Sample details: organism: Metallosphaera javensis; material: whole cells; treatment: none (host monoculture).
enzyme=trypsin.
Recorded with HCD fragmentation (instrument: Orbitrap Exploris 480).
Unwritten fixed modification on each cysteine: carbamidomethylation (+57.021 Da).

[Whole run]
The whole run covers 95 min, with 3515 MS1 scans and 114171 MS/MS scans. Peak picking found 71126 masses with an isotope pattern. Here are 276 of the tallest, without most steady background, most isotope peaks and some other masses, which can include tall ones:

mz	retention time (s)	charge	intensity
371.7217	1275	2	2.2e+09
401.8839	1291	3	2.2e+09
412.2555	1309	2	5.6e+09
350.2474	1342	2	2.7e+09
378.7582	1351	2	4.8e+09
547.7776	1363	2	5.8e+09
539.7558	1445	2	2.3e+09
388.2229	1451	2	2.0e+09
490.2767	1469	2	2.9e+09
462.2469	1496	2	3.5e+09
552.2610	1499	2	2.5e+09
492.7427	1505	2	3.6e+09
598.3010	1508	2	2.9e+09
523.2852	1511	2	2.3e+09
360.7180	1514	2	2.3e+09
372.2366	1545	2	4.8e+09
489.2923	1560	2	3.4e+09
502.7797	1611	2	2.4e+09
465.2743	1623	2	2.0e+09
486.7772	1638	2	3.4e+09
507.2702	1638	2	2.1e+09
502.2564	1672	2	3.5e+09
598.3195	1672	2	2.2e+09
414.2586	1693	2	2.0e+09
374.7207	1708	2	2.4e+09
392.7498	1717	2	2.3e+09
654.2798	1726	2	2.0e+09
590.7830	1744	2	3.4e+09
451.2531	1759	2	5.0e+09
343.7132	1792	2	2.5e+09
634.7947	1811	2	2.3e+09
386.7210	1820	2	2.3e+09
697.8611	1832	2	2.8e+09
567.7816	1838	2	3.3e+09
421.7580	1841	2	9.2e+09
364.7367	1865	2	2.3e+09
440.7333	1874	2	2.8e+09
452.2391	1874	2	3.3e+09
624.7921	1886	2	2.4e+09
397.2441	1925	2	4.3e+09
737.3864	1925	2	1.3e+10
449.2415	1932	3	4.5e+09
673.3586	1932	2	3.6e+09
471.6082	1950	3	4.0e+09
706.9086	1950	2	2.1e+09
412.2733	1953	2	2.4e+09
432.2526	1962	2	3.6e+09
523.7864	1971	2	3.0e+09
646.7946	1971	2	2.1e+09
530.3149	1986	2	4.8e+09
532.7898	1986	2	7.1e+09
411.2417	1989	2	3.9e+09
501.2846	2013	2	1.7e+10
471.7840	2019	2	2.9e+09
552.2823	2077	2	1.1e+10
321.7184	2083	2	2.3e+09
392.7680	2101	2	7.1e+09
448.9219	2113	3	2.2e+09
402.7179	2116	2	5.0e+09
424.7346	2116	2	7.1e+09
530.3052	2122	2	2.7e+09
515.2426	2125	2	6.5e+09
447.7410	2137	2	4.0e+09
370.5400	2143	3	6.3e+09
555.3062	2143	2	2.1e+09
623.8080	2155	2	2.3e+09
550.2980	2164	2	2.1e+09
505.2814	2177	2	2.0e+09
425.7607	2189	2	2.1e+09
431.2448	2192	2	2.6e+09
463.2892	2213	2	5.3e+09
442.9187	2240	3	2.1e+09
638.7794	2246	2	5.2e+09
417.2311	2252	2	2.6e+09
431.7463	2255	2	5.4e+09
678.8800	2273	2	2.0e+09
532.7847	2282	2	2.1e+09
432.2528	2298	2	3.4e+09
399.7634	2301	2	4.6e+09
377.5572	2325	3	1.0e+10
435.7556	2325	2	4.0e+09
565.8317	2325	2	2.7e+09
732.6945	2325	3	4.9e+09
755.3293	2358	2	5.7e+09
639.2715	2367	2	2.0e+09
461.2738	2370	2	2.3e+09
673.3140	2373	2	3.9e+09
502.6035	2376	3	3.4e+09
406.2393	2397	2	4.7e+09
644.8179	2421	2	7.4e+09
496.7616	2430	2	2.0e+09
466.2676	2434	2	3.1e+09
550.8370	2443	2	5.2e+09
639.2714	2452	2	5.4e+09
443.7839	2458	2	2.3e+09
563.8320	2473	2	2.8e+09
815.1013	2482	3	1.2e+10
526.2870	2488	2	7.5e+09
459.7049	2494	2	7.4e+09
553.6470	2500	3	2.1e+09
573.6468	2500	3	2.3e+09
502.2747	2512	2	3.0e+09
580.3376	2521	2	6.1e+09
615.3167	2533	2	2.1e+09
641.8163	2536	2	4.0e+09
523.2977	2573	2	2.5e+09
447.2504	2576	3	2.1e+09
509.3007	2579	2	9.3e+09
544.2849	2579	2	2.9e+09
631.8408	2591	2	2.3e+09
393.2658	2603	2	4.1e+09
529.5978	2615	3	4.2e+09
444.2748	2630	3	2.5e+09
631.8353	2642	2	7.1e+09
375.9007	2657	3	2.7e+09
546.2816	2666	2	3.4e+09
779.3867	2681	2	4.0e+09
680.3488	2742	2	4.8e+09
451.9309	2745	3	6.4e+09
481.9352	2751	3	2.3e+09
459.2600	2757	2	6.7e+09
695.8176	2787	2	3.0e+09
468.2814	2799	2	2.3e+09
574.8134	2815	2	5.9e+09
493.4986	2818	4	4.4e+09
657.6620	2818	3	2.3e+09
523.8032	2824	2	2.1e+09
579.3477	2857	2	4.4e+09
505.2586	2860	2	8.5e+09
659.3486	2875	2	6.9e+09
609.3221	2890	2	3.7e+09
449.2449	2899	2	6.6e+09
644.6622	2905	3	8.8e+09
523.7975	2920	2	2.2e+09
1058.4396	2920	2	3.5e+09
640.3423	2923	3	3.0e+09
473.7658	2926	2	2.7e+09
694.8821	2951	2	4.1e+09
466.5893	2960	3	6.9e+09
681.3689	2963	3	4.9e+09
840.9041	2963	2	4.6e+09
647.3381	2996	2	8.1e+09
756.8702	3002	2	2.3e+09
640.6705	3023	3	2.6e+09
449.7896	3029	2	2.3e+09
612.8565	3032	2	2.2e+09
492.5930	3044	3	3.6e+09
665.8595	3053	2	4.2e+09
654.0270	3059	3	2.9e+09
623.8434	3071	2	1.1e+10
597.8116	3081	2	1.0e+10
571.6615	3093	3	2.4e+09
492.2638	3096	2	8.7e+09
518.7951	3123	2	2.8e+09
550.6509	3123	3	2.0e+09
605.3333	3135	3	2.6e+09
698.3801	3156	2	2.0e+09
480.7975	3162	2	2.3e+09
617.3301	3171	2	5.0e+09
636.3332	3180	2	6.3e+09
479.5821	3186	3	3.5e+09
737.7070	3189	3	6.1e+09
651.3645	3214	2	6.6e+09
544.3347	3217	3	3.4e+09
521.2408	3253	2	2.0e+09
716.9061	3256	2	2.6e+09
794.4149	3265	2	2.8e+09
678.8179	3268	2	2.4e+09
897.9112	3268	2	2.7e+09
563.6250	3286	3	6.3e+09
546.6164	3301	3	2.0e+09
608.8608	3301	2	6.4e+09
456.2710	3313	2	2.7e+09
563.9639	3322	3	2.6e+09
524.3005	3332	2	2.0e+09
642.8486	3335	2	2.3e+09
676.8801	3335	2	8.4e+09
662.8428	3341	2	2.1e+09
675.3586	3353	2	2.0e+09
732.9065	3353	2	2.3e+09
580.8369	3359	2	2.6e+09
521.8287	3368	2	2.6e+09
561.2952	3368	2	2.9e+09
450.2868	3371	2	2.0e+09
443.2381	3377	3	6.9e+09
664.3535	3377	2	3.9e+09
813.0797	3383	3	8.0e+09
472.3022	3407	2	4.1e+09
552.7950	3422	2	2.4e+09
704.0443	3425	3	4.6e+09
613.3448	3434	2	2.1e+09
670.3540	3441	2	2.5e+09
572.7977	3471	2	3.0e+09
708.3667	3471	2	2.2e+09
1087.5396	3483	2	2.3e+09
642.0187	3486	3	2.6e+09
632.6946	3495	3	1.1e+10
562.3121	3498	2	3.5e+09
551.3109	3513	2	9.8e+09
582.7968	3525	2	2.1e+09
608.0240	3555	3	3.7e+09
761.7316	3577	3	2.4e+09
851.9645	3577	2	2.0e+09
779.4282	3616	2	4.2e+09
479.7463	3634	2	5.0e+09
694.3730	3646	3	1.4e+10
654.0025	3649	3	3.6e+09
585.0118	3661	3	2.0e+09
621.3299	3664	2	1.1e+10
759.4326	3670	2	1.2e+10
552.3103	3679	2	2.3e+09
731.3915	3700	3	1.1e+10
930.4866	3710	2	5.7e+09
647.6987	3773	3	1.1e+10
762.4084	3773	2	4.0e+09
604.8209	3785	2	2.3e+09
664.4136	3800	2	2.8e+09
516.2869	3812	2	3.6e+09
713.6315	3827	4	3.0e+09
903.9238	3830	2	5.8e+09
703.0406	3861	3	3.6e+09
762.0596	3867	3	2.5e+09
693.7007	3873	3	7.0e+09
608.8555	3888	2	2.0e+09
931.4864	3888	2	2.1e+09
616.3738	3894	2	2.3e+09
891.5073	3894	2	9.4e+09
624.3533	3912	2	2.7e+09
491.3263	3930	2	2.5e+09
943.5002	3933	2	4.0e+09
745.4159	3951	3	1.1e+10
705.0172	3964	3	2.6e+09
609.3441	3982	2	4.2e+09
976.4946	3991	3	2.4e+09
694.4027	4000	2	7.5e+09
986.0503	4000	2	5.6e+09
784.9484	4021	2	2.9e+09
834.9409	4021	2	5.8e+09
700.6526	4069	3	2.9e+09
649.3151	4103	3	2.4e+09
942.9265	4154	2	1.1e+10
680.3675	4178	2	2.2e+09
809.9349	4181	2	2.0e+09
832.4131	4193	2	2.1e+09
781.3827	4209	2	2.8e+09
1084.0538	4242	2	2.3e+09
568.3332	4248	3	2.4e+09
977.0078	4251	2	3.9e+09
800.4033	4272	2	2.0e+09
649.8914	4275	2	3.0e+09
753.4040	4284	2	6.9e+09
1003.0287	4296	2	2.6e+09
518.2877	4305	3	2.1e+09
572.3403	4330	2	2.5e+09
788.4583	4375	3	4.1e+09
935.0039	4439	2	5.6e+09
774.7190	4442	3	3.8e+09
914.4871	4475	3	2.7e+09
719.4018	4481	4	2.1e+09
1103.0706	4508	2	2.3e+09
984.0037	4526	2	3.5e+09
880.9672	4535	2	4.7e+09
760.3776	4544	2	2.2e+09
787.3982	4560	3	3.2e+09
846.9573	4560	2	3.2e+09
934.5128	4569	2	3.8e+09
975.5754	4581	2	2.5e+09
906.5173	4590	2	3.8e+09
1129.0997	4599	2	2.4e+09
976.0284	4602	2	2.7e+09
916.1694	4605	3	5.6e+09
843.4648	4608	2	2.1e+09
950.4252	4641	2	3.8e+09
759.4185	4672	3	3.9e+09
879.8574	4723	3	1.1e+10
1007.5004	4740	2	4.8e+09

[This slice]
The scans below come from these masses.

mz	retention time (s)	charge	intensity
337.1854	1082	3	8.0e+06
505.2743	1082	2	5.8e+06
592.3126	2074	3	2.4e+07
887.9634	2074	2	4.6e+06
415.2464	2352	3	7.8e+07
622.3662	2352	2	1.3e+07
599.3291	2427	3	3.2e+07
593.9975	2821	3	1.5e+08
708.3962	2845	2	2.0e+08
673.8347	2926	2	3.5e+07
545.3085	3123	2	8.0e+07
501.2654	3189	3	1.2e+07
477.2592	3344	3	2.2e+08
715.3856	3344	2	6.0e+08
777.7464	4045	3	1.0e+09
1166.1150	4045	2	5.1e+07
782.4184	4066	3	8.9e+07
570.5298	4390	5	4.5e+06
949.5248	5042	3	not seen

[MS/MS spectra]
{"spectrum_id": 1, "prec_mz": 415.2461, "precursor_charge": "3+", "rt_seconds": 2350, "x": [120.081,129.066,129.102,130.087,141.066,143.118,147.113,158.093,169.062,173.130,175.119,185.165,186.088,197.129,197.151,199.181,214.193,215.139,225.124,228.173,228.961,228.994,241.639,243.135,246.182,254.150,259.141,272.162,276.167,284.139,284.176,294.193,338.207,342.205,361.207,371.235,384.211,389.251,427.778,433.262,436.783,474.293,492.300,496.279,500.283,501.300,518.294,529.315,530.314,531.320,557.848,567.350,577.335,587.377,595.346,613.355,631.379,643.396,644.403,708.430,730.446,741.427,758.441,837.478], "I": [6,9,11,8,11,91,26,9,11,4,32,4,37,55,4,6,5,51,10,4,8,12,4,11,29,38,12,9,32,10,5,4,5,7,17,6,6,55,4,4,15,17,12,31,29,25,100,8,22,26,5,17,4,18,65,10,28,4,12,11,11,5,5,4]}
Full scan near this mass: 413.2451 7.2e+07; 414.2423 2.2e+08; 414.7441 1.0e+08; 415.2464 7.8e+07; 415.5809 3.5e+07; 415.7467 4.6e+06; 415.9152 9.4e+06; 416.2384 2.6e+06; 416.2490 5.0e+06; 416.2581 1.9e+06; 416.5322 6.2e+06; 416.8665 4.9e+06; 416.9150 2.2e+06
Sequence: ELEK(me)VIELTR - very likely, 90%
Interpreted peaks: 175.12 (y1+ +R), 276.17 (y2+ +T), 389.25 (y3+ +L), 518.29 (y4+ +E), 631.38 (y5+ +I), 730.45 (y6+ +V), 436.78 (y7++ +K(me)), 501.30 (y8++ +E), 557.85 (y9++ +L), 243.14 (b2+ +EL), 613.36 (b5+ +EK(me)V), 158.09 (y1-NH3+), 259.14 (y2-NH3+), 500.28 (y4-H2O+), 427.78 (y7-H2O++), 492.30 (y8-H2O++), 225.12 (b2-H2O+), 496.28 (b4-H2O+), 595.35 (b5-H2O+), 708.43 (b6-H2O+), 837.48 (b7-H2O+), 215.14 (a2+), 254.15 (EK(me)-H2O internal), 272.16 (EK(me) internal), 342.21 (VIE internal)

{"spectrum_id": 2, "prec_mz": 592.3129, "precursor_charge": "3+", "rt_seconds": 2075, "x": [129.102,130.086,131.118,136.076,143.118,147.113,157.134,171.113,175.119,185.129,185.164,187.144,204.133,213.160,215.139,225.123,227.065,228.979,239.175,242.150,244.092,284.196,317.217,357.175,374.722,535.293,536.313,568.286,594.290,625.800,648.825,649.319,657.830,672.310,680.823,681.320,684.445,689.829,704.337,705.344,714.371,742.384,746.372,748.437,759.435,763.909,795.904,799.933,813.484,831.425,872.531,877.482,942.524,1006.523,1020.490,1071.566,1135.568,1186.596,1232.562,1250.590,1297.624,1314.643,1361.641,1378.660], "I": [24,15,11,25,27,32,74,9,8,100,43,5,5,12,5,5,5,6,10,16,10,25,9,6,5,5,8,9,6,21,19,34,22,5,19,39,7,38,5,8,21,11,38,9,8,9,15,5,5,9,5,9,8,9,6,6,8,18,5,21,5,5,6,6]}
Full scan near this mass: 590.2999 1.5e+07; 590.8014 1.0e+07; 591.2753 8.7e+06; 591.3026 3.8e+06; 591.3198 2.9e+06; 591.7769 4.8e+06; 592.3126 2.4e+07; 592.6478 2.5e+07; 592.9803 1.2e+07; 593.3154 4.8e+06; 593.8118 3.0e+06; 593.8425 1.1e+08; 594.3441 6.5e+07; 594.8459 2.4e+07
Sequence: LAVIQDEEEAK(me)AM(ox)GIK - very likely, 85%; something unlisted - long shot, 15%
Interpreted peaks: 147.11 (y1+ +K), 317.22 (y3+ +GI), 535.29 (y5+ +AM(ox)), 748.44 (y7+ +AK(me)), 374.72 (y7++), 877.48 (y8+ +E), 1006.52 (y9+ +E), 1135.57 (y10+ +E), 568.29 (y10++), 1250.59 (y11+ +D), 625.80 (y11++), 1378.66 (y12+ +Q), 689.83 (y12++), 746.37 (y13++ +I), 795.90 (y14++ +V), 831.43 (y15++ +A), 185.13 (b2+ +LA), 284.20 (b3+ +V), 129.10 (y1-H2O+), 130.09 (y1-NH3+), 813.48 (y8-CH4SO+), 942.52 (y9-CH4SO+), 1071.57 (y10-CH4SO+), 1186.60 (y11-CH4SO+), 657.83 (y12-CH4SO++), 680.82 (y12-H2O++), 681.32 (y12-NH3++), 714.37 (y13-CH4SO++), 763.91 (y14-CH4SO++), 157.13 (a2+), 143.12 (AV-CO internal), 171.11 (AV internal), 185.16 (VI-CO internal), 213.16 (VI internal), 242.15 (IQ internal), 244.09 (QD internal), 357.18 (IQD internal)

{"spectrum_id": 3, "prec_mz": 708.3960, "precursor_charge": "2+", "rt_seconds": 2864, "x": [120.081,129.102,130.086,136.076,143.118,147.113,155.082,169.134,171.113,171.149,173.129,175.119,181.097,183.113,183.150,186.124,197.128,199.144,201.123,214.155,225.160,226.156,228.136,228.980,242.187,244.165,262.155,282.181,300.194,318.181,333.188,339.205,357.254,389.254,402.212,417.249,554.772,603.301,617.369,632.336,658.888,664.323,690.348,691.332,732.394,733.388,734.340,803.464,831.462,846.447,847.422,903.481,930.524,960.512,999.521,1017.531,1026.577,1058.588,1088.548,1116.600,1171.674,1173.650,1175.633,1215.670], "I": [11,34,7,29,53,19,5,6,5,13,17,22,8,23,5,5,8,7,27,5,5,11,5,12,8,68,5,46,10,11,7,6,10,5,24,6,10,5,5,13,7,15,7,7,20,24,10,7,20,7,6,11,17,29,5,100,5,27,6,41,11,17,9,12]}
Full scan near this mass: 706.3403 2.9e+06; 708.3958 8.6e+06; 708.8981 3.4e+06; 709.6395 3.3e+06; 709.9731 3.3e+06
Sequence: VTVVGGGLTGLEASR - near certain, 99%
Interpreted peaks: 175.12 (y1+ +R), 333.19 (y3+ +AS), 632.34 (y6+ +GLE), 733.39 (y7+ +T), 903.48 (y9+ +GL), 960.51 (y10+ +G), 1017.53 (y11+ +G), 1116.60 (y12+ +V), 1215.67 (y13+ +V), 201.12 (b2+ +VT), 300.19 (b3+ +V), 999.52 (y11-H2O+), 183.11 (b2-H2O+), 282.18 (b3-H2O+), 173.13 (a2+), 228.14 (GGL internal)

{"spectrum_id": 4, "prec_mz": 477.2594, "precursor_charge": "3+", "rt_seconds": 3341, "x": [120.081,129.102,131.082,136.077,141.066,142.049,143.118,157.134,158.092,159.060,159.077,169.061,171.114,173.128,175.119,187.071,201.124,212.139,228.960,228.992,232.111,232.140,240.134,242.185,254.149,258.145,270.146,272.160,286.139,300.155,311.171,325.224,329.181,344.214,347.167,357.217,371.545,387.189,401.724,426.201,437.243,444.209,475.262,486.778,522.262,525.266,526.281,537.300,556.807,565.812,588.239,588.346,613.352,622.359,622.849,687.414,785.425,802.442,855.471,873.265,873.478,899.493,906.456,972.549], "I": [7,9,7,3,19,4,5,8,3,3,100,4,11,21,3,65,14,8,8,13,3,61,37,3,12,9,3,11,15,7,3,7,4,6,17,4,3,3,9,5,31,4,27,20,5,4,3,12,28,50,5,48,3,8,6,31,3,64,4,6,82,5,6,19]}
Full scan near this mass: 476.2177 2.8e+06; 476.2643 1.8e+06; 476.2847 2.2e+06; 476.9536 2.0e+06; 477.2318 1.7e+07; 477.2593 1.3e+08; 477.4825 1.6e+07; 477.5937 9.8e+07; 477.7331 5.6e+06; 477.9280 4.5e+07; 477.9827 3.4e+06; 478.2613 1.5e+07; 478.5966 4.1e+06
Sequence: DALGTVADVIKDGR - near certain, 99%
Interpreted peaks: 175.12 (y1+ +R), 232.14 (y2+ +G), 347.17 (y3+ +D), 475.26 (y4+ +K), 588.35 (y5+ +I), 687.41 (y6+ +V), 344.21 (y6++), 802.44 (y7+ +D), 401.72 (y7++), 873.48 (y8+ +A), 437.24 (y8++), 972.55 (y9+ +V), 486.78 (y9++), 537.30 (y10++ +T), 565.81 (y11++ +G), 622.36 (y12++ +L), 187.07 (b2+ +DA), 300.16 (b3+ +L), 158.09 (y1-NH3+), 855.47 (y8-H2O+), 556.81 (y11-H2O++), 613.35 (y12-H2O++), 169.06 (b2-H2O+), 159.08 (a2+), 272.16 (a3+), 143.12 (LG-CO internal), 171.11 (LG internal), 173.13 (TV-CO internal), 201.12 (TV internal), 240.13 (GTV-H2O internal), 242.19 (IK internal), 258.15 (GTV internal), 286.14 (VAD internal), 329.18 (GTVA internal), 387.19 (TVAD internal)

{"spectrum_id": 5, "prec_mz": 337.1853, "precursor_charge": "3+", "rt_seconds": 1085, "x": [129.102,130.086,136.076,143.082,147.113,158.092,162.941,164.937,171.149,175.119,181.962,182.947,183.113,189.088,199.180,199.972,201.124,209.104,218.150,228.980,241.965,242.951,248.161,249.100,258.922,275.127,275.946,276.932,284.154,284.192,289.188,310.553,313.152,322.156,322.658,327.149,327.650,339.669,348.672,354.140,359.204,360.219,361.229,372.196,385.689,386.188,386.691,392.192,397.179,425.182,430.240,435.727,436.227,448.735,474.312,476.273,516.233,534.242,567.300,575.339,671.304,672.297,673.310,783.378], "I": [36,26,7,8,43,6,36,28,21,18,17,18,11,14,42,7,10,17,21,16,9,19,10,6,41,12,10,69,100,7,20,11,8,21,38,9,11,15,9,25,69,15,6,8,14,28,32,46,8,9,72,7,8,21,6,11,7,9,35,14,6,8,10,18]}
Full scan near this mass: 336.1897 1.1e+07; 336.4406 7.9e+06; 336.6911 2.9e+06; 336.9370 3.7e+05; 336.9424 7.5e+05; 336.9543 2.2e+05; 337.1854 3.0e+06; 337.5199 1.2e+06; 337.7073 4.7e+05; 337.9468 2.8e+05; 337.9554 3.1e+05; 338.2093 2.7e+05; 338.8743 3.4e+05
Sequence: IISEHAPSR - near certain, 99%
Interpreted peaks: 175.12 (y1+ +R), 359.20 (y3+ +PS), 430.24 (y4+ +A), 567.30 (y5+ +H), 284.15 (y5++), 348.67 (y6++ +E), 783.38 (y7+ +S), 392.19 (y7++), 448.74 (y8++ +I), 158.09 (y1-NH3+), 339.67 (y6-H2O++), 199.18 (a2+), 354.14 (SEH internal), 425.18 (SEHA internal)

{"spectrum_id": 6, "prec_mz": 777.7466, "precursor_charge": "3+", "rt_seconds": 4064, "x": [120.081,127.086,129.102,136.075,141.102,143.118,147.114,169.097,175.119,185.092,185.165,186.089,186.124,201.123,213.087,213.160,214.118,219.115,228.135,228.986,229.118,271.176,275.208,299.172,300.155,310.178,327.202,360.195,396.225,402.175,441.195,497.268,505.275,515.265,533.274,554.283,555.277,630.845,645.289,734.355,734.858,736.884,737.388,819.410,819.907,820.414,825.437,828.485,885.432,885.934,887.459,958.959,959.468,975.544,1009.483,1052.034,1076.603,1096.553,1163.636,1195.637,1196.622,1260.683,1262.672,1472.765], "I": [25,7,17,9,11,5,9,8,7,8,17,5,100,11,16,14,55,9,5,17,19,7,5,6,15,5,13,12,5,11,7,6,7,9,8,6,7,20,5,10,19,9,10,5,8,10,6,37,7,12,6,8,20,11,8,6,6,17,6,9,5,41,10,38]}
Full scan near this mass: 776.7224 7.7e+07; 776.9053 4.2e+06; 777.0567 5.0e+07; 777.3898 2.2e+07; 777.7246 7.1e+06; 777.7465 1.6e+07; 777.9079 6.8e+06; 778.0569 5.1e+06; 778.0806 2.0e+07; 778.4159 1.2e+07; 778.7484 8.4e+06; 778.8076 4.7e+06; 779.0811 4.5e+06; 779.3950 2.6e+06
Sequence: NVISFAGGLPDPSTFPVEDIKK - very likely, 90%
Interpreted peaks: 147.11 (y1+ +K), 275.21 (y2+ +K), 828.49 (y7+), 975.54 (y8+ +F), 1076.60 (y9+ +T), 1163.64 (y10+ +S), 1260.68 (y11+ +P), 630.85 (y11++), 1472.77 (y13+ +PD), 736.88 (y13++), 214.12 (b2+ +NV), 327.20 (b3+ +I), 129.10 (y1-H2O+), 310.18 (b3-NH3+), 396.23 (b4-H2O+), 186.12 (a2+), 185.09 (PS internal), 185.17 (VI-CO internal), 186.09 (AGG internal), 201.12 (IS internal), 213.09 (PD internal), 213.16 (VI internal), 228.14 (GGL internal), 229.12 (VE internal), 299.17 (AGGL internal), 441.20 (PVED internal), 554.28 (PVEDI internal), 645.29 (PDPSTF internal), 120.08 (immonium F), 737.39 (y13++ M+1)

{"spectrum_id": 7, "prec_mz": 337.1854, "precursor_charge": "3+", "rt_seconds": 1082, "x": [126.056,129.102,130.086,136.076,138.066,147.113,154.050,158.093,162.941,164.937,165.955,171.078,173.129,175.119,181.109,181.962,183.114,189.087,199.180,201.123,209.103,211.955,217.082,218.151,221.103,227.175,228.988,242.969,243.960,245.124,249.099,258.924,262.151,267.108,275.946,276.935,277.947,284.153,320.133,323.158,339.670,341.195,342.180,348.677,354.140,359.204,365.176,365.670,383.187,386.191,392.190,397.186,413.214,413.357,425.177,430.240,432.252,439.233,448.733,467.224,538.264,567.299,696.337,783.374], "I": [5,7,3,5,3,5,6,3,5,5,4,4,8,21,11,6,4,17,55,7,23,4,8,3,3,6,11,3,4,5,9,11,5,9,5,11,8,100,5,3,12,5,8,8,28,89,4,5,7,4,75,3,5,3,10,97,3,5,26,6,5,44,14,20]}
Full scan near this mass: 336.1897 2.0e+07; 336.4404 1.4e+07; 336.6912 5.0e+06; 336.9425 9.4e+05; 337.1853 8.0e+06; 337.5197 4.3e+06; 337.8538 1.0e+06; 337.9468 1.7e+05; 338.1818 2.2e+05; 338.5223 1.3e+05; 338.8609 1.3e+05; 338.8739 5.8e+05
Same precursor as scan 5 and at about the same time. The peaks in common include scan 5's y3+, y4+, y5+, y5++, y6++, y7+, y7++ and y8++.
Sequence: IISEHAPSR - near certain, 99%
Interpreted peaks: 175.12 (y1+ +R), 262.15 (y2+ +S), 359.20 (y3+ +P), 430.24 (y4+ +A), 567.30 (y5+ +H), 284.15 (y5++), 696.34 (y6+ +E), 348.68 (y6++), 783.37 (y7+ +S), 392.19 (y7++), 448.73 (y8++ +I), 227.18 (b2+ +II), 158.09 (y1-NH3+), 245.12 (y2-NH3+), 341.20 (y3-H2O+), 342.18 (y3-NH3+), 413.21 (y4-NH3+), 339.67 (y6-H2O++), 383.19 (y7-H2O++), 199.18 (a2+), 173.13 (IS-CO internal), 181.11 (HA-CO internal), 183.11 (IS-H2O internal), 189.09 (SE-CO internal), 201.12 (IS internal), 209.10 (HA internal), 217.08 (SE internal), 249.10 (EH-H2O internal), 267.11 (EH internal), 354.14 (SEH internal), 425.18 (SEHA internal), 467.22 (ISEH internal)

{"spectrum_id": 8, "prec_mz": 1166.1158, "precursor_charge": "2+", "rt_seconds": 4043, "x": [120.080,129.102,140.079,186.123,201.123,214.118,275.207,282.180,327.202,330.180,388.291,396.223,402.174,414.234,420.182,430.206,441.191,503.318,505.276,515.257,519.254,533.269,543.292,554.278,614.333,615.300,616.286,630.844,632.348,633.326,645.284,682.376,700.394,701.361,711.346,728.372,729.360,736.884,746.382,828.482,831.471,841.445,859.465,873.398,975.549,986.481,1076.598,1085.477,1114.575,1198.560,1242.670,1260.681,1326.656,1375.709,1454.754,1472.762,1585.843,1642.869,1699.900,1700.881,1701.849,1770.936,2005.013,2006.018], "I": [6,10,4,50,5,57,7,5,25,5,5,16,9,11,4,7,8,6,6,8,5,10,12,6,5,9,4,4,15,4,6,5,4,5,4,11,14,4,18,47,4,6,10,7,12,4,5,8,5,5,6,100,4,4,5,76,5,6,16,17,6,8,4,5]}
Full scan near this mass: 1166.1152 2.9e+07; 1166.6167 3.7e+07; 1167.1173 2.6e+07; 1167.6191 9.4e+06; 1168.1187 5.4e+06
Same neutral mass as scan 6, in a different charge state and at about the same time. Shared peaks include scan 6's y2+, y7+, y8+, y9+, y11+, y11++, y13+ and y13++.
Sequence: NVISFAGGLPDPSTFPVEDIKK - near certain, 99%
Interpreted peaks: 275.21 (y2+ +KK), 388.29 (y3+ +I), 503.32 (y4+ +D), 828.48 (y7+ +PVE), 975.55 (y8+ +F), 1076.60 (y9+ +T), 1260.68 (y11+ +PS), 630.84 (y11++), 1375.71 (y12+ +D), 1472.76 (y13+ +P), 736.88 (y13++), 1585.84 (y14+ +L), 1642.87 (y15+ +G), 1770.94 (y17+ +AG), 2005.01 (y19+ +SF), 214.12 (b2+ +NV), 327.20 (b3+ +I), 414.23 (b4+ +S), 746.38 (b8+), 859.47 (b9+ +L), 129.10 (y1-H2O+), 1242.67 (y11-H2O+), 1454.75 (y13-H2O+), 396.22 (b4-H2O+), 543.29 (b5-H2O+), 614.33 (b6-H2O+), 728.37 (b8-H2O+), 729.36 (b8-NH3+), 186.12 (a2+), 831.47 (a9+), 201.12 (IS internal), 554.28 (PVEDI internal), 645.28 (PDPSTF internal), 682.38 (PVEDIK internal), 120.08 (immonium F), 2006.02 (y19+ M+1)

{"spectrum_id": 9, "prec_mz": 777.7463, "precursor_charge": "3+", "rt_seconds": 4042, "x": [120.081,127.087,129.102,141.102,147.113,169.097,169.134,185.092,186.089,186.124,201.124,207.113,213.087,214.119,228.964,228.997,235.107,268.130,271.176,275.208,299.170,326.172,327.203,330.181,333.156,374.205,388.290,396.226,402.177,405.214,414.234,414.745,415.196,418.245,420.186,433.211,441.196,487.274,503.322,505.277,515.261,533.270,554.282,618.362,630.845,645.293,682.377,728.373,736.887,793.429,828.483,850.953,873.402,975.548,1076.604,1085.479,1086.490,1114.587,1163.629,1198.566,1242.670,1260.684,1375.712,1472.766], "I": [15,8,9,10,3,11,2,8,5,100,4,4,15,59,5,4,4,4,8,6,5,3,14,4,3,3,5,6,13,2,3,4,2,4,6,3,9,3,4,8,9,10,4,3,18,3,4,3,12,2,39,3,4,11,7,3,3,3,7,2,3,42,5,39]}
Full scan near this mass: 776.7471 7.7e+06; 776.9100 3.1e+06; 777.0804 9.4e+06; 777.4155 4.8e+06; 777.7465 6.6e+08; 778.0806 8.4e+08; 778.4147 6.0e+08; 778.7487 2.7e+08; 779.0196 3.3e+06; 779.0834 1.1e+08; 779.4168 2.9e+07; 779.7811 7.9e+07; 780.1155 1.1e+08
Same neutral mass as scan 8, in a different charge state and at about the same time. Shared peaks include that scan's y7+, y8+, y9+, y11+, y11++, y12+, y13+ and y13++.
Sequence: NVISFAGGLPDPSTFPVEDIKK - near certain, 99%
Interpreted peaks: 147.11 (y1+ +K), 275.21 (y2+ +K), 388.29 (y3+ +I), 503.32 (y4+ +D), 828.48 (y7+ +PVE), 414.75 (y7++), 975.55 (y8+ +F), 1076.60 (y9+ +T), 1163.63 (y10+ +S), 1260.68 (y11+ +P), 630.85 (y11++), 1375.71 (y12+ +D), 1472.77 (y13+ +P), 736.89 (y13++), 793.43 (y14++ +L), 214.12 (b2+ +NV), 327.20 (b3+ +I), 414.23 (b4+ +S), 129.10 (y1-H2O+), 1242.67 (y11-H2O+), 396.23 (b4-H2O+), 728.37 (b8-H2O+), 186.12 (a2+), 185.09 (PS internal), 186.09 (AGG internal), 201.12 (IS internal), 207.11 (SF-CO internal), 213.09 (PD internal), 235.11 (SF internal), 299.17 (AGGL internal), 326.17 (LPD internal), 333.16 (FAGG internal), 433.21 (PSTF internal), 441.20 (PVED internal), 554.28 (PVEDI internal), 645.29 (PDPSTF internal), 682.38 (PVEDIK internal), 120.08 (immonium F)

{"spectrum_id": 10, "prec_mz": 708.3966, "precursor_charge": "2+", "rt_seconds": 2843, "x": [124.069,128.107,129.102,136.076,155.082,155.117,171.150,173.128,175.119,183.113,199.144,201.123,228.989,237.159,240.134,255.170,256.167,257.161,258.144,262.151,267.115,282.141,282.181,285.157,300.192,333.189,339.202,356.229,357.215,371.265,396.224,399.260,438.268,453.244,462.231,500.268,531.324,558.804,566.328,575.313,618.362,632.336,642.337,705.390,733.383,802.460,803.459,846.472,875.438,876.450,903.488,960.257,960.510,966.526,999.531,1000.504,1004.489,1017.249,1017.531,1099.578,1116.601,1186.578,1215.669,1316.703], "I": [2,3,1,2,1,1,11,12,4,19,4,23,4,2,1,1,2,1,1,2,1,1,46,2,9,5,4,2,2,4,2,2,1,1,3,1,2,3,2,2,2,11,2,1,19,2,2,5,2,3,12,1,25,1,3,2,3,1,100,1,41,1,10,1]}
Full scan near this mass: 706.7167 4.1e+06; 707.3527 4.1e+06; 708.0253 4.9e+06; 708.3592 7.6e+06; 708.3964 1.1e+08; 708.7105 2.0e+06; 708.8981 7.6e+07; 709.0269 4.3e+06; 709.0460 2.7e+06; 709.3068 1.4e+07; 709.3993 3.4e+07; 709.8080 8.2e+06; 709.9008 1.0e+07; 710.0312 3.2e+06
The same precursor as scan 3 and at about the same time. The peaks in common include scan 3's y3+, y6+, y7+, y9+, y10+, y11+, y12+ and y13+.
Sequence: VTVVGGGLTGLEASR - near certain, 99%
Interpreted peaks: 175.12 (y1+ +R), 262.15 (y2+ +S), 333.19 (y3+ +A), 462.23 (y4+ +E), 575.31 (y5+ +L), 632.34 (y6+ +G), 733.38 (y7+ +T), 846.47 (y8+ +L), 903.49 (y9+ +G), 960.51 (y10+ +G), 1017.53 (y11+ +G), 1116.60 (y12+ +V), 558.80 (y12++), 1215.67 (y13+ +V), 201.12 (b2+ +VT), 300.19 (b3+ +V), 399.26 (b4+ +V), 999.53 (y11-H2O+), 1000.50 (y11-NH3+), 500.27 (y11-H2O++), 1099.58 (y12-NH3+), 183.11 (b2-H2O+), 282.18 (b3-H2O+), 438.27 (b5-H2O+), 173.13 (a2+), 371.27 (a4+), 171.15 (VV-CO internal), 199.14 (VV internal), 256.17 (VVG internal), 285.16 (GGGL internal), 357.22 (TVVG internal)

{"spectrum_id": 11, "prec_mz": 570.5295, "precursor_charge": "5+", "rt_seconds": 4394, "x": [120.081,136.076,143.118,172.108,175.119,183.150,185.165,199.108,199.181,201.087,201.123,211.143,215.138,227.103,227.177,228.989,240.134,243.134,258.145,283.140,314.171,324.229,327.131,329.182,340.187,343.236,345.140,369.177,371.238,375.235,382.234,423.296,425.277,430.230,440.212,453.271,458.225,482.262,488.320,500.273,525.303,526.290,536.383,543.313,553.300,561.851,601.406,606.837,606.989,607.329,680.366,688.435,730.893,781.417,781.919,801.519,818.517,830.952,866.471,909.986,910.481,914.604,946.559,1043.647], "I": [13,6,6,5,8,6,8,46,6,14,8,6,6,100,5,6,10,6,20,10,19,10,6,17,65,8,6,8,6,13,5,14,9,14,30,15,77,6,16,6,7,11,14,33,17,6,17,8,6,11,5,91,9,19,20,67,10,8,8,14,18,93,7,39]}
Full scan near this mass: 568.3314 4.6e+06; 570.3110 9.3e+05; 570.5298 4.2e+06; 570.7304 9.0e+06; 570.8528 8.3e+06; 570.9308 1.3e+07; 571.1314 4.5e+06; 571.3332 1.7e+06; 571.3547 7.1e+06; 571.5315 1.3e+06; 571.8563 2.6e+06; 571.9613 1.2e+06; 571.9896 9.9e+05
Sequence: PVLVLPGQIVSAITTFHEHGLHILTR - toss-up, 55%; something unlisted - toss-up, 45%
Interpreted peaks: 175.12 (y1+ +R), 946.56 (y8+), 606.84 (y10++ +HE), 680.37 (y11++ +F), 730.89 (y12++ +T), 781.42 (y13++ +T), 371.24 (y3-H2O+), 601.41 (b6-H2O+), 120.08 (immonium F), 781.92 (y13++ M+1)

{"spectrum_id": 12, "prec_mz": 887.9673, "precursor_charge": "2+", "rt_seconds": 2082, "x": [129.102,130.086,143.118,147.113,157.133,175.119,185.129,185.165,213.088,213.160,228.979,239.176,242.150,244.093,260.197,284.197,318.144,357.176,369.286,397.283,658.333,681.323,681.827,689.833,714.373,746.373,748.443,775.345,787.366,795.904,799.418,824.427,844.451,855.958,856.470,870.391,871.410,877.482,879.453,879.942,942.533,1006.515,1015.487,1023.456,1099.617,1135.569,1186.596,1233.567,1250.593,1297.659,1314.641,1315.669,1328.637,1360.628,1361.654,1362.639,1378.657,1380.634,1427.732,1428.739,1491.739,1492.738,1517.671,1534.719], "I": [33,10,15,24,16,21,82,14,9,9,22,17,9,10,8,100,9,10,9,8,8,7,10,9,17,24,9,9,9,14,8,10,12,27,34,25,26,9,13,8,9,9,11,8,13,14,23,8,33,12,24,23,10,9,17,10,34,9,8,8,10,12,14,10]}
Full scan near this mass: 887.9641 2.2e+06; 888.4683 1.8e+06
Same neutral mass as scan 2, in a different charge state and at about the same time. The peaks in common include that scan's y8+, y9+, y10+, y11+, y12+, y12++, y13++ and y14++.
Sequence: LAVIQDEEEAK(me)AM(ox)GIK - likely, 80%; something unlisted - long shot, 20%
Interpreted peaks: 147.11 (y1+ +K), 260.20 (y2+ +I), 748.44 (y7+), 877.48 (y8+ +E), 1006.52 (y9+ +E), 1135.57 (y10+ +E), 1250.59 (y11+ +D), 1378.66 (y12+ +Q), 689.83 (y12++), 1491.74 (y13+ +I), 746.37 (y13++), 795.90 (y14++ +V), 185.13 (b2+ +LA), 284.20 (b3+ +V), 397.28 (b4+ +I), 129.10 (y1-H2O+), 130.09 (y1-NH3+), 942.53 (y9-CH4SO+), 1186.60 (y11-CH4SO+), 1233.57 (y11-NH3+), 1360.63 (y12-H2O+), 681.32 (y12-NH3++), 1427.73 (y13-CH4SO+), 714.37 (y13-CH4SO++), 157.13 (a2+), 369.29 (a4+), 879.45 (prec-NH3++), 185.17 (VI-CO internal), 213.16 (VI internal), 242.15 (IQ internal), 244.09 (QD internal), 357.18 (IQD internal), 681.83 (y12-NH3++ M+1), 1428.74 (y13-CH4SO+ M+1), 1492.74 (y13+ M+1)

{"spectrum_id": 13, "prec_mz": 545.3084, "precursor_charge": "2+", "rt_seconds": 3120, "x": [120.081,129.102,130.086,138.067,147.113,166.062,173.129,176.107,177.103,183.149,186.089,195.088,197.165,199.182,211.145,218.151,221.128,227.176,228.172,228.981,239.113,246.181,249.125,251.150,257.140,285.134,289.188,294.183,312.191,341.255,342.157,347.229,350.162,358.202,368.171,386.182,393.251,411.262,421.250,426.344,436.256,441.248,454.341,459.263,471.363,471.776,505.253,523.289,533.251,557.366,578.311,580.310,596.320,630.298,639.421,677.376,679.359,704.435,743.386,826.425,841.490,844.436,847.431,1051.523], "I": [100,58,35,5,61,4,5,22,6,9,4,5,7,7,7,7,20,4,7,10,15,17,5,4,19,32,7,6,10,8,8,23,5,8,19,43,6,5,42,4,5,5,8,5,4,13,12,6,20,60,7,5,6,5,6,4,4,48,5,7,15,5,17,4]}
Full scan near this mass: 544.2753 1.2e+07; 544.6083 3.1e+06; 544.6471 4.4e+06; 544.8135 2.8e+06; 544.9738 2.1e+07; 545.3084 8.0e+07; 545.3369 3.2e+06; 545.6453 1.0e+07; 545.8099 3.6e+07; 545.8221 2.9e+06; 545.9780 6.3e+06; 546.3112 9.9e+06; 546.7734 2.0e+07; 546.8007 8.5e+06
Sequence: FTHFPITVK - near certain, 99%
Interpreted peaks: 147.11 (y1+ +K), 246.18 (y2+ +V), 347.23 (y3+ +T), 557.37 (y5+ +PI), 704.44 (y6+ +F), 841.49 (y7+ +H), 421.25 (y7++), 471.78 (y8++ +T), 249.13 (b2+ +FT), 386.18 (b3+ +H), 533.25 (b4+ +F), 630.30 (b5+ +P), 743.39 (b6+ +I), 844.44 (b7+ +T), 129.10 (y1-H2O+), 130.09 (y1-NH3+), 228.17 (y2-H2O+), 368.17 (b3-H2O+), 826.43 (b7-H2O+), 221.13 (a2+), 505.25 (a4+), 183.15 (PI-CO internal), 211.15 (PI internal), 239.11 (TH internal), 257.14 (HF-CO internal), 285.13 (HF internal), 294.18 (PIT-H2O internal), 312.19 (PIT internal), 411.26 (PITV internal), 459.26 (FPIT internal), 120.08 (immonium F)

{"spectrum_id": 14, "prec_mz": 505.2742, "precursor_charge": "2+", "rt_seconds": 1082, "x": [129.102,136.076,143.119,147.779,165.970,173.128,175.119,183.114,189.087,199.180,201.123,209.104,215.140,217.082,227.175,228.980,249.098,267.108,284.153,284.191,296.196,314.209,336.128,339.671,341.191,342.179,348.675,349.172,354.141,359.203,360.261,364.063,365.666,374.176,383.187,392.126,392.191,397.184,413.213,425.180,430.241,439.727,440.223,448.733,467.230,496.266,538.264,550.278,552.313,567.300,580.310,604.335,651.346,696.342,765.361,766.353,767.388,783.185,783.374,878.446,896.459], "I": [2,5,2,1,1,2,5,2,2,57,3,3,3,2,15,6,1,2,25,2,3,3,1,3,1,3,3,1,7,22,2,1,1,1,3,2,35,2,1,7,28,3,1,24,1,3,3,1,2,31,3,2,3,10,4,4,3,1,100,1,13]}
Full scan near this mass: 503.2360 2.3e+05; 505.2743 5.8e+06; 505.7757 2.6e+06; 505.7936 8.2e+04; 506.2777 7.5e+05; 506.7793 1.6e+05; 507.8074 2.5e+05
The same neutral mass as scan 5, in a different charge state and at about the same time. Recurring here: scan 5's y3+, y4+, y5+, y5++, y6++, y7+, y7++ and y8++.
Sequence: IISEHAPSR - near certain, 99%
Interpreted peaks: 175.12 (y1+ +R), 359.20 (y3+ +PS), 430.24 (y4+ +A), 567.30 (y5+ +H), 284.15 (y5++), 696.34 (y6+ +E), 348.68 (y6++), 783.37 (y7+ +S), 392.19 (y7++), 896.46 (y8+ +I), 448.73 (y8++), 227.18 (b2+ +II), 314.21 (b3+ +S), 580.31 (b5+ +EH), 651.35 (b6+ +A), 341.19 (y3-H2O+), 342.18 (y3-NH3+), 413.21 (y4-NH3+), 550.28 (y5-NH3+), 339.67 (y6-H2O++), 765.36 (y7-H2O+), 766.35 (y7-NH3+), 383.19 (y7-H2O++), 878.45 (y8-H2O+), 439.73 (y8-H2O++), 440.22 (y8-NH3++), 296.20 (b3-H2O+), 199.18 (a2+), 552.31 (a5+), 496.27 (prec-H2O++), 173.13 (IS-CO internal), 183.11 (IS-H2O internal), 189.09 (SE-CO internal), 201.12 (IS internal), 209.10 (HA internal), 217.08 (SE internal), 249.10 (EH-H2O internal), 267.11 (EH internal), 336.13 (SEH-H2O internal), 354.14 (SEH internal), 425.18 (SEHA internal)

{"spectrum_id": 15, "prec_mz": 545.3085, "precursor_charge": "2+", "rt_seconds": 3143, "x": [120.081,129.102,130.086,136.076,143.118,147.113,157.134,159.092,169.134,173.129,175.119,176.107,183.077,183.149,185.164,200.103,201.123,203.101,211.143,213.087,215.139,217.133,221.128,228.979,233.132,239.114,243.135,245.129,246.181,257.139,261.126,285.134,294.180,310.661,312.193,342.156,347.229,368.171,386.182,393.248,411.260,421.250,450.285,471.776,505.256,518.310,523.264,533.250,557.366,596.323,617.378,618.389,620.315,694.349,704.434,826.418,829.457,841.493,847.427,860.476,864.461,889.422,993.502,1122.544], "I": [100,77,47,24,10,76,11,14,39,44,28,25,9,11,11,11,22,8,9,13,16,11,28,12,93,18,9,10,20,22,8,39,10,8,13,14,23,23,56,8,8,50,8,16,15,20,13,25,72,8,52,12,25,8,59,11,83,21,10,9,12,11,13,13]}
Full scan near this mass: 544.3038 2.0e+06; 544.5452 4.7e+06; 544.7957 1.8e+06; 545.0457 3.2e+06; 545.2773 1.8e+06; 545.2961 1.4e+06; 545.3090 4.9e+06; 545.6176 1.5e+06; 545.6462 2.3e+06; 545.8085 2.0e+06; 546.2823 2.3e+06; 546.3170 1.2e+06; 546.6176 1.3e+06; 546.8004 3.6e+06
The same precursor as scan 13 and at about the same time. The peaks in common include that scan's y1+, y2+, y3+, y5+, y6+, y7+, y7++ and y8++.
Sequence: FTHFPITVK - near certain, 99%
Interpreted peaks: 147.11 (y1+ +K), 246.18 (y2+ +V), 347.23 (y3+ +T), 557.37 (y5+ +PI), 704.43 (y6+ +F), 841.49 (y7+ +H), 421.25 (y7++), 471.78 (y8++ +T), 386.18 (b3+ +FTH), 533.25 (b4+ +F), 129.10 (y1-H2O+), 130.09 (y1-NH3+), 368.17 (b3-H2O+), 826.42 (b7-H2O+), 221.13 (a2+), 505.26 (a4+), 294.18 (PIT-H2O internal), 312.19 (PIT internal), 411.26 (PITV internal), 120.08 (immonium F)

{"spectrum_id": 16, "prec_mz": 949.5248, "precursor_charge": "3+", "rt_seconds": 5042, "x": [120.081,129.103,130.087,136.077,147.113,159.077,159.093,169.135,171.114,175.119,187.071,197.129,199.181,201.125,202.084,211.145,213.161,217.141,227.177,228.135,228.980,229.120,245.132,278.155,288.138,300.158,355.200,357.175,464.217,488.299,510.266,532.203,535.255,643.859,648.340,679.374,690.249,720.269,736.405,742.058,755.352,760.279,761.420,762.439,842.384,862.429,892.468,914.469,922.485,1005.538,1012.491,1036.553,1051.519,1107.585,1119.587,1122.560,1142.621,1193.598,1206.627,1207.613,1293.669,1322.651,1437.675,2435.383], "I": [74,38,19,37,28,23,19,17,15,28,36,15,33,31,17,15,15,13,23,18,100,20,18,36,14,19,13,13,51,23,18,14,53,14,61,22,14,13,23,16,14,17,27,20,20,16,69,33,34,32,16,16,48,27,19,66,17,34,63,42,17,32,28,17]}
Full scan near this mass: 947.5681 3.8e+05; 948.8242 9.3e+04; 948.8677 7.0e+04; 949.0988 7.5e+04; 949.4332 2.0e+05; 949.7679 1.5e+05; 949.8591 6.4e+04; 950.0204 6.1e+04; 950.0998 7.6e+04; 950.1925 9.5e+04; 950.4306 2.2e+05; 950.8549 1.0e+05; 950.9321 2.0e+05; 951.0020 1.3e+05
Sequence: none found

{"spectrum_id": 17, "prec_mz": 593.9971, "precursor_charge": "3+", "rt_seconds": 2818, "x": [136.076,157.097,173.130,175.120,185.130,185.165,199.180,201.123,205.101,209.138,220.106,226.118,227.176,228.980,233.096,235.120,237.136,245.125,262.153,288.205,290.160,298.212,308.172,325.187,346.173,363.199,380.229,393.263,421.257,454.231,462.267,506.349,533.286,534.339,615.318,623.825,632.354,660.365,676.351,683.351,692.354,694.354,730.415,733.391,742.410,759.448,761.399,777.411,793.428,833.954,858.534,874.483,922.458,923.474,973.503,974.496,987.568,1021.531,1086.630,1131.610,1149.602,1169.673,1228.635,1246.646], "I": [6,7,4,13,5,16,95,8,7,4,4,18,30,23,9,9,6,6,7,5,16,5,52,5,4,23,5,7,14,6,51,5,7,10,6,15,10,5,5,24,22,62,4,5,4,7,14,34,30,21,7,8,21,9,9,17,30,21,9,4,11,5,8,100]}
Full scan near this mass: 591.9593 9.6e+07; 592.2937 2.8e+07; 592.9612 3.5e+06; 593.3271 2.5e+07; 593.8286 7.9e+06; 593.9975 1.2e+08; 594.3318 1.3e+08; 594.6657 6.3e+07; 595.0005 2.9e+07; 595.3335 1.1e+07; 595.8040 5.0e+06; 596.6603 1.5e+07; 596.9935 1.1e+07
Sequence: LLAVHPQVEVTMVTSR - near certain, 99%
Interpreted peaks: 175.12 (y1+ +R), 262.15 (y2+ +S), 363.20 (y3+ +T), 462.27 (y4+ +V), 694.35 (y6+ +TM), 793.43 (y7+ +V), 922.46 (y8+ +E), 1021.53 (y9+ +V), 1149.60 (y10+ +Q), 1246.65 (y11+ +P), 623.83 (y11++), 692.35 (y12++ +H), 777.41 (y14++ +AV), 833.95 (y15++ +L), 227.18 (b2+ +LL), 298.21 (b3+ +A), 534.34 (b5+ +VH), 759.45 (b7+ +PQ), 380.23 (b7++), 858.53 (b8+ +V), 987.57 (b9+ +E), 1086.63 (b10+ +V), 245.13 (y2-NH3+), 346.17 (y3-NH3+), 676.35 (y6-H2O+), 1228.64 (y11-H2O+), 615.32 (y11-NH3++), 683.35 (y12-H2O++), 733.39 (y13-NH3++), 421.26 (b8-NH3++), 1169.67 (b11-H2O+), 199.18 (a2+), 173.13 (VT-CO internal), 185.13 (LA internal), 201.12 (VT internal), 205.10 (TM-CO internal), 209.14 (VH-CO internal), 226.12 (PQ internal), 233.10 (TM internal), 235.12 (HP internal), 237.14 (VH internal), 308.17 (AVH internal), 325.19 (PQV internal), 454.23 (PQVE internal)

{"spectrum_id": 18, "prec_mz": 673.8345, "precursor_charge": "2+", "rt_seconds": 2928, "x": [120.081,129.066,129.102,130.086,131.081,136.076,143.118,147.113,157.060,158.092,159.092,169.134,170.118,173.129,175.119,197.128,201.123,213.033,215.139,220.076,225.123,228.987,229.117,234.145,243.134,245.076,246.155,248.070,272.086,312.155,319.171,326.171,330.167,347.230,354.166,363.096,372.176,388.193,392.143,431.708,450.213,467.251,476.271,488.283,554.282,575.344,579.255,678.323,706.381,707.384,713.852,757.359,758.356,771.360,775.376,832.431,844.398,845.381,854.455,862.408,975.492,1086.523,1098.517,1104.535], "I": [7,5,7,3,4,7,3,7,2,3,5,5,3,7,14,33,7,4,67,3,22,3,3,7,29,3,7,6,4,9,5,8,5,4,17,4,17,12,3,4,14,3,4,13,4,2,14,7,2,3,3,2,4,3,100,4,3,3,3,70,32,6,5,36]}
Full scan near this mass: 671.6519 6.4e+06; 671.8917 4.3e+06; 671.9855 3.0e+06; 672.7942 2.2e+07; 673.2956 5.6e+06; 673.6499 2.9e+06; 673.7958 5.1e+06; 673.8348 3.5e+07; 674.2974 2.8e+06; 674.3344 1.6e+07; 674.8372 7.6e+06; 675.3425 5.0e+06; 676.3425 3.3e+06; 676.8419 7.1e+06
Sequence: EIELSPVEMGSR - near certain, 99%
Interpreted peaks: 175.12 (y1+ +R), 319.17 (y3+ +GS), 450.21 (y4+ +M), 579.26 (y5+ +E), 678.32 (y6+ +V), 775.38 (y7+ +P), 388.19 (y7++), 862.41 (y8+ +S), 431.71 (y8++), 975.49 (y9+ +L), 1104.54 (y10+ +E), 243.13 (b2+ +EI), 372.18 (b3+ +E), 158.09 (y1-NH3+), 757.36 (y7-H2O+), 758.36 (y7-NH3+), 844.40 (y8-H2O+), 845.38 (y8-NH3+), 1086.52 (y10-H2O+), 225.12 (b2-H2O+), 354.17 (b3-H2O+), 467.25 (b4-H2O+), 554.28 (b5-H2O+), 215.14 (a2+), 169.13 (PV-CO internal), 173.13 (LS-CO internal), 197.13 (PV internal), 201.12 (LS internal), 229.12 (VE internal), 312.16 (ELS-H2O internal), 326.17 (PVE internal), 330.17 (ELS internal)
Likely co-fragmented peptide: SCDEFMVEISK [z=2] - 147.11 (y1+), 234.15 (y2+), 248.07 (b2+), 347.23 (y3+), 363.10 (b3+), 476.27 (y4+), 575.34 (y5+), 706.38 (y6+)

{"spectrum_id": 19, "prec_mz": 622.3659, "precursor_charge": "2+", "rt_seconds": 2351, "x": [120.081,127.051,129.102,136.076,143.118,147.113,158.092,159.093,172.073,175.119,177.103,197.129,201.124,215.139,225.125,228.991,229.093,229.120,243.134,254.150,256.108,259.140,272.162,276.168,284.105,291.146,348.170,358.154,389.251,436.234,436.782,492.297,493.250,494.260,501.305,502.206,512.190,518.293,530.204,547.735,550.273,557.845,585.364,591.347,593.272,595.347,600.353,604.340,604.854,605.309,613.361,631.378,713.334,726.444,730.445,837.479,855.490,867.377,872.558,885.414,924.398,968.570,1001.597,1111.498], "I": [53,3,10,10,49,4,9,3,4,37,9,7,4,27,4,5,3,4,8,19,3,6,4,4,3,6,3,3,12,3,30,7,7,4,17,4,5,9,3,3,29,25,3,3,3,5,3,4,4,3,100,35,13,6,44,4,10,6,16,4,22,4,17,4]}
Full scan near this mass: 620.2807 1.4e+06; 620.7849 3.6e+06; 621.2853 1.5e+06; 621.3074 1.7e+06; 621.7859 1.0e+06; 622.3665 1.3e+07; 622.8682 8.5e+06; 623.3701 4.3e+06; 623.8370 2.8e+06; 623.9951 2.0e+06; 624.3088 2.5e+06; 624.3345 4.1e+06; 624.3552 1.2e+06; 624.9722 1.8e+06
Same neutral mass as scan 1, in a different charge state and at about the same time. Shared peaks include scan 1's y2+, y3+, y4+, y5+, y6+, y7++, y8++ and y9++.
Sequence: ELEK(me)VIELTR - very likely, 90%
Interpreted peaks: 175.12 (y1+ +R), 276.17 (y2+ +T), 389.25 (y3+ +L), 518.29 (y4+ +E), 631.38 (y5+ +I), 730.45 (y6+ +V), 872.56 (y7+ +K(me)), 436.78 (y7++), 1001.60 (y8+ +E), 501.31 (y8++), 557.85 (y9++ +L), 243.13 (b2+ +EL), 613.36 (b5+ +EK(me)V), 726.44 (b6+ +I), 855.49 (b7+ +E), 968.57 (b8+ +L), 158.09 (y1-NH3+), 259.14 (y2-NH3+), 492.30 (y8-H2O++), 225.13 (b2-H2O+), 595.35 (b5-H2O+), 837.48 (b7-H2O+), 215.14 (a2+), 585.36 (a5+), 254.15 (EK(me)-H2O internal), 272.16 (EK(me) internal), 159.09 (y1-NH3+ M+1)

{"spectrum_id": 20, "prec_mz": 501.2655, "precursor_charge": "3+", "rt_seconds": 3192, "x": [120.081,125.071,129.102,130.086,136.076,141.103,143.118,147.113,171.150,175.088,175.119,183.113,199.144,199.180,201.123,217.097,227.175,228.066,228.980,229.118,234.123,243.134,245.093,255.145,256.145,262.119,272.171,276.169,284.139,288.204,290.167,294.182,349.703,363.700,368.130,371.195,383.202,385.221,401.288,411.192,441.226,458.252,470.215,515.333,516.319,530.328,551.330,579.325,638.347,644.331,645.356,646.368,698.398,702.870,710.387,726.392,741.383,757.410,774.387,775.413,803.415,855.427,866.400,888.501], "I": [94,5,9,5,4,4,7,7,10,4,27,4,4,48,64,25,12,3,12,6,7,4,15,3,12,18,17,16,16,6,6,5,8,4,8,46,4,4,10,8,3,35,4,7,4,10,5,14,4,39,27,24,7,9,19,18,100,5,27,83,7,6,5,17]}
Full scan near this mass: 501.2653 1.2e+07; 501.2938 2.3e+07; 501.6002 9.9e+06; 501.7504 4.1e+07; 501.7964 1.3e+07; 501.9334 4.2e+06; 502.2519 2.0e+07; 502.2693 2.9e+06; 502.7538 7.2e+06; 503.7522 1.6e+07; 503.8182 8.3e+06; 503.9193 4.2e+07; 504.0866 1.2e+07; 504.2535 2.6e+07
Sequence: PERPVFMDELLR - near certain, 99%
Interpreted peaks: 175.12 (y1+ +R), 288.20 (y2+ +L), 401.29 (y3+ +L), 530.33 (y4+ +E), 645.36 (y5+ +D), 638.35 (y10++), 702.87 (y11++ +E), 383.20 (b3+ +PER), 579.33 (b5+ +PV), 290.17 (b5++), 726.39 (b6+ +F), 363.70 (b6++), 551.33 (a5+), 698.40 (a6+), 120.08 (immonium F)

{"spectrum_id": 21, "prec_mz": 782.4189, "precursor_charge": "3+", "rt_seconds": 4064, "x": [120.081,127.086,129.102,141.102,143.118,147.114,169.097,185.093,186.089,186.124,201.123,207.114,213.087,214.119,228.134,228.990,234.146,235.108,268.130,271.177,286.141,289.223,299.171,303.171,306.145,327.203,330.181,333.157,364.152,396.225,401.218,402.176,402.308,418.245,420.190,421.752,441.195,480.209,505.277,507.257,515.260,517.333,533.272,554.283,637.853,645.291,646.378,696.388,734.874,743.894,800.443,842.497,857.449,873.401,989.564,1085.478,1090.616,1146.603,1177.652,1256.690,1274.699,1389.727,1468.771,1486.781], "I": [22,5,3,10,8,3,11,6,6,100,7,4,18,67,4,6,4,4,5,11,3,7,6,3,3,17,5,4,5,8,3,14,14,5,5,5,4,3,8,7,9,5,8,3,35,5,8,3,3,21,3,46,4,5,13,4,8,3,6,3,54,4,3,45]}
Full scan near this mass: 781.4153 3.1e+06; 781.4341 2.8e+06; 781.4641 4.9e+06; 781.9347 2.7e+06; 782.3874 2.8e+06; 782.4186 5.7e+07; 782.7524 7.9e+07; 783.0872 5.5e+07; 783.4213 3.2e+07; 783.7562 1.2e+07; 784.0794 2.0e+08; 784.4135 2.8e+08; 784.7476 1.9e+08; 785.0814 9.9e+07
Compared with scan 6, this peptide measures about 14.02 Da heavier. Recurring here: scan 6's b2+, b3+ and y1+. Shifted by that mass: scan 6's y2+ to 289.22, y7+ to 842.50, y8+ to 989.56, y9+ to 1090.62, y10+ to 1177.65.
Sequence: NVISFAGGLPDPSTFPVEDIK(me)K - very likely, 85%; something unlisted - long shot, 15%
Interpreted peaks: 147.11 (y1+ +K), 289.22 (y2+ +K(me)), 402.31 (y3+ +I), 517.33 (y4+ +D), 646.38 (y5+ +E), 842.50 (y7+ +PV), 421.75 (y7++), 989.56 (y8+ +F), 1090.62 (y9+ +T), 1177.65 (y10+ +S), 1274.70 (y11+ +P), 637.85 (y11++), 1389.73 (y12+ +D), 1486.78 (y13+ +P), 743.89 (y13++), 800.44 (y14++ +L), 857.45 (y16++ +GG), 214.12 (b2+ +NV), 327.20 (b3+ +I), 129.10 (y1-H2O+), 1256.69 (y11-H2O+), 1468.77 (y13-H2O+), 396.23 (b4-H2O+), 186.12 (a2+), 185.09 (PS internal), 186.09 (AGG internal), 201.12 (IS internal), 207.11 (SF-CO internal), 213.09 (PD internal), 228.13 (GGL internal), 235.11 (SF internal), 268.13 (PST-H2O internal), 286.14 (PST internal), 299.17 (AGGL internal), 306.15 (SFA internal), 333.16 (FAGG internal), 441.20 (PVED internal), 554.28 (PVEDI internal), 645.29 (PDPSTF internal), 120.08 (immonium F)

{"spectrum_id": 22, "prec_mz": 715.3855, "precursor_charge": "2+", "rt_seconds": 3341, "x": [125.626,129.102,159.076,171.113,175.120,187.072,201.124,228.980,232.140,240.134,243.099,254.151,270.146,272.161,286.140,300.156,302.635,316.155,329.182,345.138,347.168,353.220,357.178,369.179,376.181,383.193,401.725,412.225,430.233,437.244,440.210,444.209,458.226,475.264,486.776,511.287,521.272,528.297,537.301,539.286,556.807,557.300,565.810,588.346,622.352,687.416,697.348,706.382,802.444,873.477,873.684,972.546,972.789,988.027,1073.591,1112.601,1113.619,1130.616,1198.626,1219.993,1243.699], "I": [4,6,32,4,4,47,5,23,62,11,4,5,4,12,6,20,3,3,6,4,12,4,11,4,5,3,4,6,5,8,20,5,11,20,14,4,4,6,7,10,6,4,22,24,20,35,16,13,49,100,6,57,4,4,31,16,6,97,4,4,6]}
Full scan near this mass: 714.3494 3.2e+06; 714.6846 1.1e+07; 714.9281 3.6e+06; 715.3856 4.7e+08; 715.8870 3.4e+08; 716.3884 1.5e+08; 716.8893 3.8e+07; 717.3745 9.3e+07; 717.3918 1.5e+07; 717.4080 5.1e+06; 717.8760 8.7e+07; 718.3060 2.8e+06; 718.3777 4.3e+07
The same neutral mass as scan 4, in a different charge state and at about the same time. Shared peaks include scan 4's y7++, y8+, y8++, y9+, y9++, y10++, y11++ and y12++.
Sequence: DALGTVADVIKDGR - near certain, 99%
Interpreted peaks: 175.12 (y1+ +R), 232.14 (y2+ +G), 347.17 (y3+ +D), 475.26 (y4+ +K), 588.35 (y5+ +I), 687.42 (y6+ +V), 802.44 (y7+ +D), 401.73 (y7++), 873.48 (y8+ +A), 437.24 (y8++), 972.55 (y9+ +V), 486.78 (y9++), 1073.59 (y10+ +T), 537.30 (y10++), 1130.62 (y11+ +G), 565.81 (y11++), 1243.70 (y12+ +L), 622.35 (y12++), 187.07 (b2+ +DA), 300.16 (b3+ +L), 357.18 (b4+ +G), 458.23 (b5+ +T), 557.30 (b6+ +V), 1198.63 (b12+), 528.30 (y10-H2O++), 1112.60 (y11-H2O+), 556.81 (y11-H2O++), 440.21 (b5-H2O+), 539.29 (b6-H2O+), 159.08 (a2+), 272.16 (a3+), 329.18 (a4+), 430.23 (a5+), 706.38 (prec-H2O++), 171.11 (LG internal), 201.12 (TV internal), 286.14 (VAD internal)

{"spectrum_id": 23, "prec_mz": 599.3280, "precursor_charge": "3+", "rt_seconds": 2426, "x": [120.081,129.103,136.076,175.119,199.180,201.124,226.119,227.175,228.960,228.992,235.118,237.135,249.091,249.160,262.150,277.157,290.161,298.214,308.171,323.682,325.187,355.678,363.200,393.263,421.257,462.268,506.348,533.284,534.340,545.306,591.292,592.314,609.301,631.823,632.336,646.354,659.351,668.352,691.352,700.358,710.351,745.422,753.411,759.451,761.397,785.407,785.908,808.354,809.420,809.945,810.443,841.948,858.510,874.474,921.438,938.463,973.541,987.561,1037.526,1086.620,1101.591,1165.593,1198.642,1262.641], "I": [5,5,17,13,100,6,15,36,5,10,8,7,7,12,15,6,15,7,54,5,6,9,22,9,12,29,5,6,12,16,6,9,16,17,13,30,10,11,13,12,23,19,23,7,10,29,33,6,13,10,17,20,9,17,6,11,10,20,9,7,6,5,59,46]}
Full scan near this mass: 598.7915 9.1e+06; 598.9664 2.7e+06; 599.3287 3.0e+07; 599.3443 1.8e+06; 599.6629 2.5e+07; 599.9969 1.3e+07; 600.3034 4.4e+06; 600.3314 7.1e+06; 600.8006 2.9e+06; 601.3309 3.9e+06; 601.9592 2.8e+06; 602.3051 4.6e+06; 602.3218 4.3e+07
Compared with scan 17, this peptide measures about 15.99 Da heavier. Shared peaks include scan 17's b5+, b7+, b9+, b10+, y1+, y2+, y3+ and y4+. Shifted by that mass: that scan's y6+ to 710.35, y7+ to 809.42, y8+ to 938.46, y9+ to 1037.53, y10+ to 1165.59.
Sequence: LLAVHPQVEVTM(ox)VTSR - near certain, 99%
Interpreted peaks: 175.12 (y1+ +R), 262.15 (y2+ +S), 363.20 (y3+ +T), 462.27 (y4+ +V), 609.30 (y5+ +M(ox)), 710.35 (y6+ +T), 355.68 (y6++), 809.42 (y7+ +V), 938.46 (y8+ +E), 1037.53 (y9+ +V), 1165.59 (y10+ +Q), 1262.64 (y11+ +P), 631.82 (y11++), 700.36 (y12++ +H), 785.41 (y14++ +AV), 841.95 (y15++ +L), 227.18 (b2+ +LL), 298.21 (b3+ +A), 534.34 (b5+ +VH), 759.45 (b7+ +PQ), 858.51 (b8+ +V), 987.56 (b9+ +E), 1086.62 (b10+ +V), 545.31 (y5-CH4SO+), 591.29 (y5-H2O+), 646.35 (y6-CH4SO+), 323.68 (y6-CH4SO++), 745.42 (y7-CH4SO+), 921.44 (y8-NH3+), 1101.59 (y10-CH4SO+), 1198.64 (y11-CH4SO+), 668.35 (y12-CH4SO++), 691.35 (y12-H2O++), 753.41 (y14-CH4SO++), 809.95 (y15-CH4SO++), 659.35 (b12-NH3++), 199.18 (a2+), 506.35 (a5+), 201.12 (VT internal), 226.12 (PQ internal), 235.12 (HP internal), 237.14 (VH internal), 249.09 (TM(ox) internal), 308.17 (AVH internal), 325.19 (PQV internal), 421.26 (LAVH internal), 785.91 (y14++ M+1), 810.44 (y15-CH4SO++ M+1)

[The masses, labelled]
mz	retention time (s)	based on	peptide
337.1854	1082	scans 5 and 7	IISEHAPSR
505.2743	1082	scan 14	IISEHAPSR
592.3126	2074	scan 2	LAVIQDEEEAK(me)AM(ox)GIK
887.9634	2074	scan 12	LAVIQDEEEAK(me)AM(ox)GIK (uncertain)
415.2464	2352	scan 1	ELEK(me)VIELTR
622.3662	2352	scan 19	ELEK(me)VIELTR
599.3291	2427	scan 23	LLAVHPQVEVTM(ox)VTSR
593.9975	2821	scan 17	LLAVHPQVEVTMVTSR
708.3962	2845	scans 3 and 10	VTVVGGGLTGLEASR
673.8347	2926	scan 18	EIELSPVEMGSR
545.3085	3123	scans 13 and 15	FTHFPITVK
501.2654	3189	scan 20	PERPVFMDELLR
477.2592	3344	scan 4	DALGTVADVIKDGR
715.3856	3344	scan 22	DALGTVADVIKDGR
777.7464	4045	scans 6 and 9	NVISFAGGLPDPSTFPVEDIKK
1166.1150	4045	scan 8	NVISFAGGLPDPSTFPVEDIKK
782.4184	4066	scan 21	NVISFAGGLPDPSTFPVEDIK(me)K
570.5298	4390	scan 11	PVLVLPGQIVSAITTFHEHGLHILTR (uncertain)
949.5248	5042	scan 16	not assigned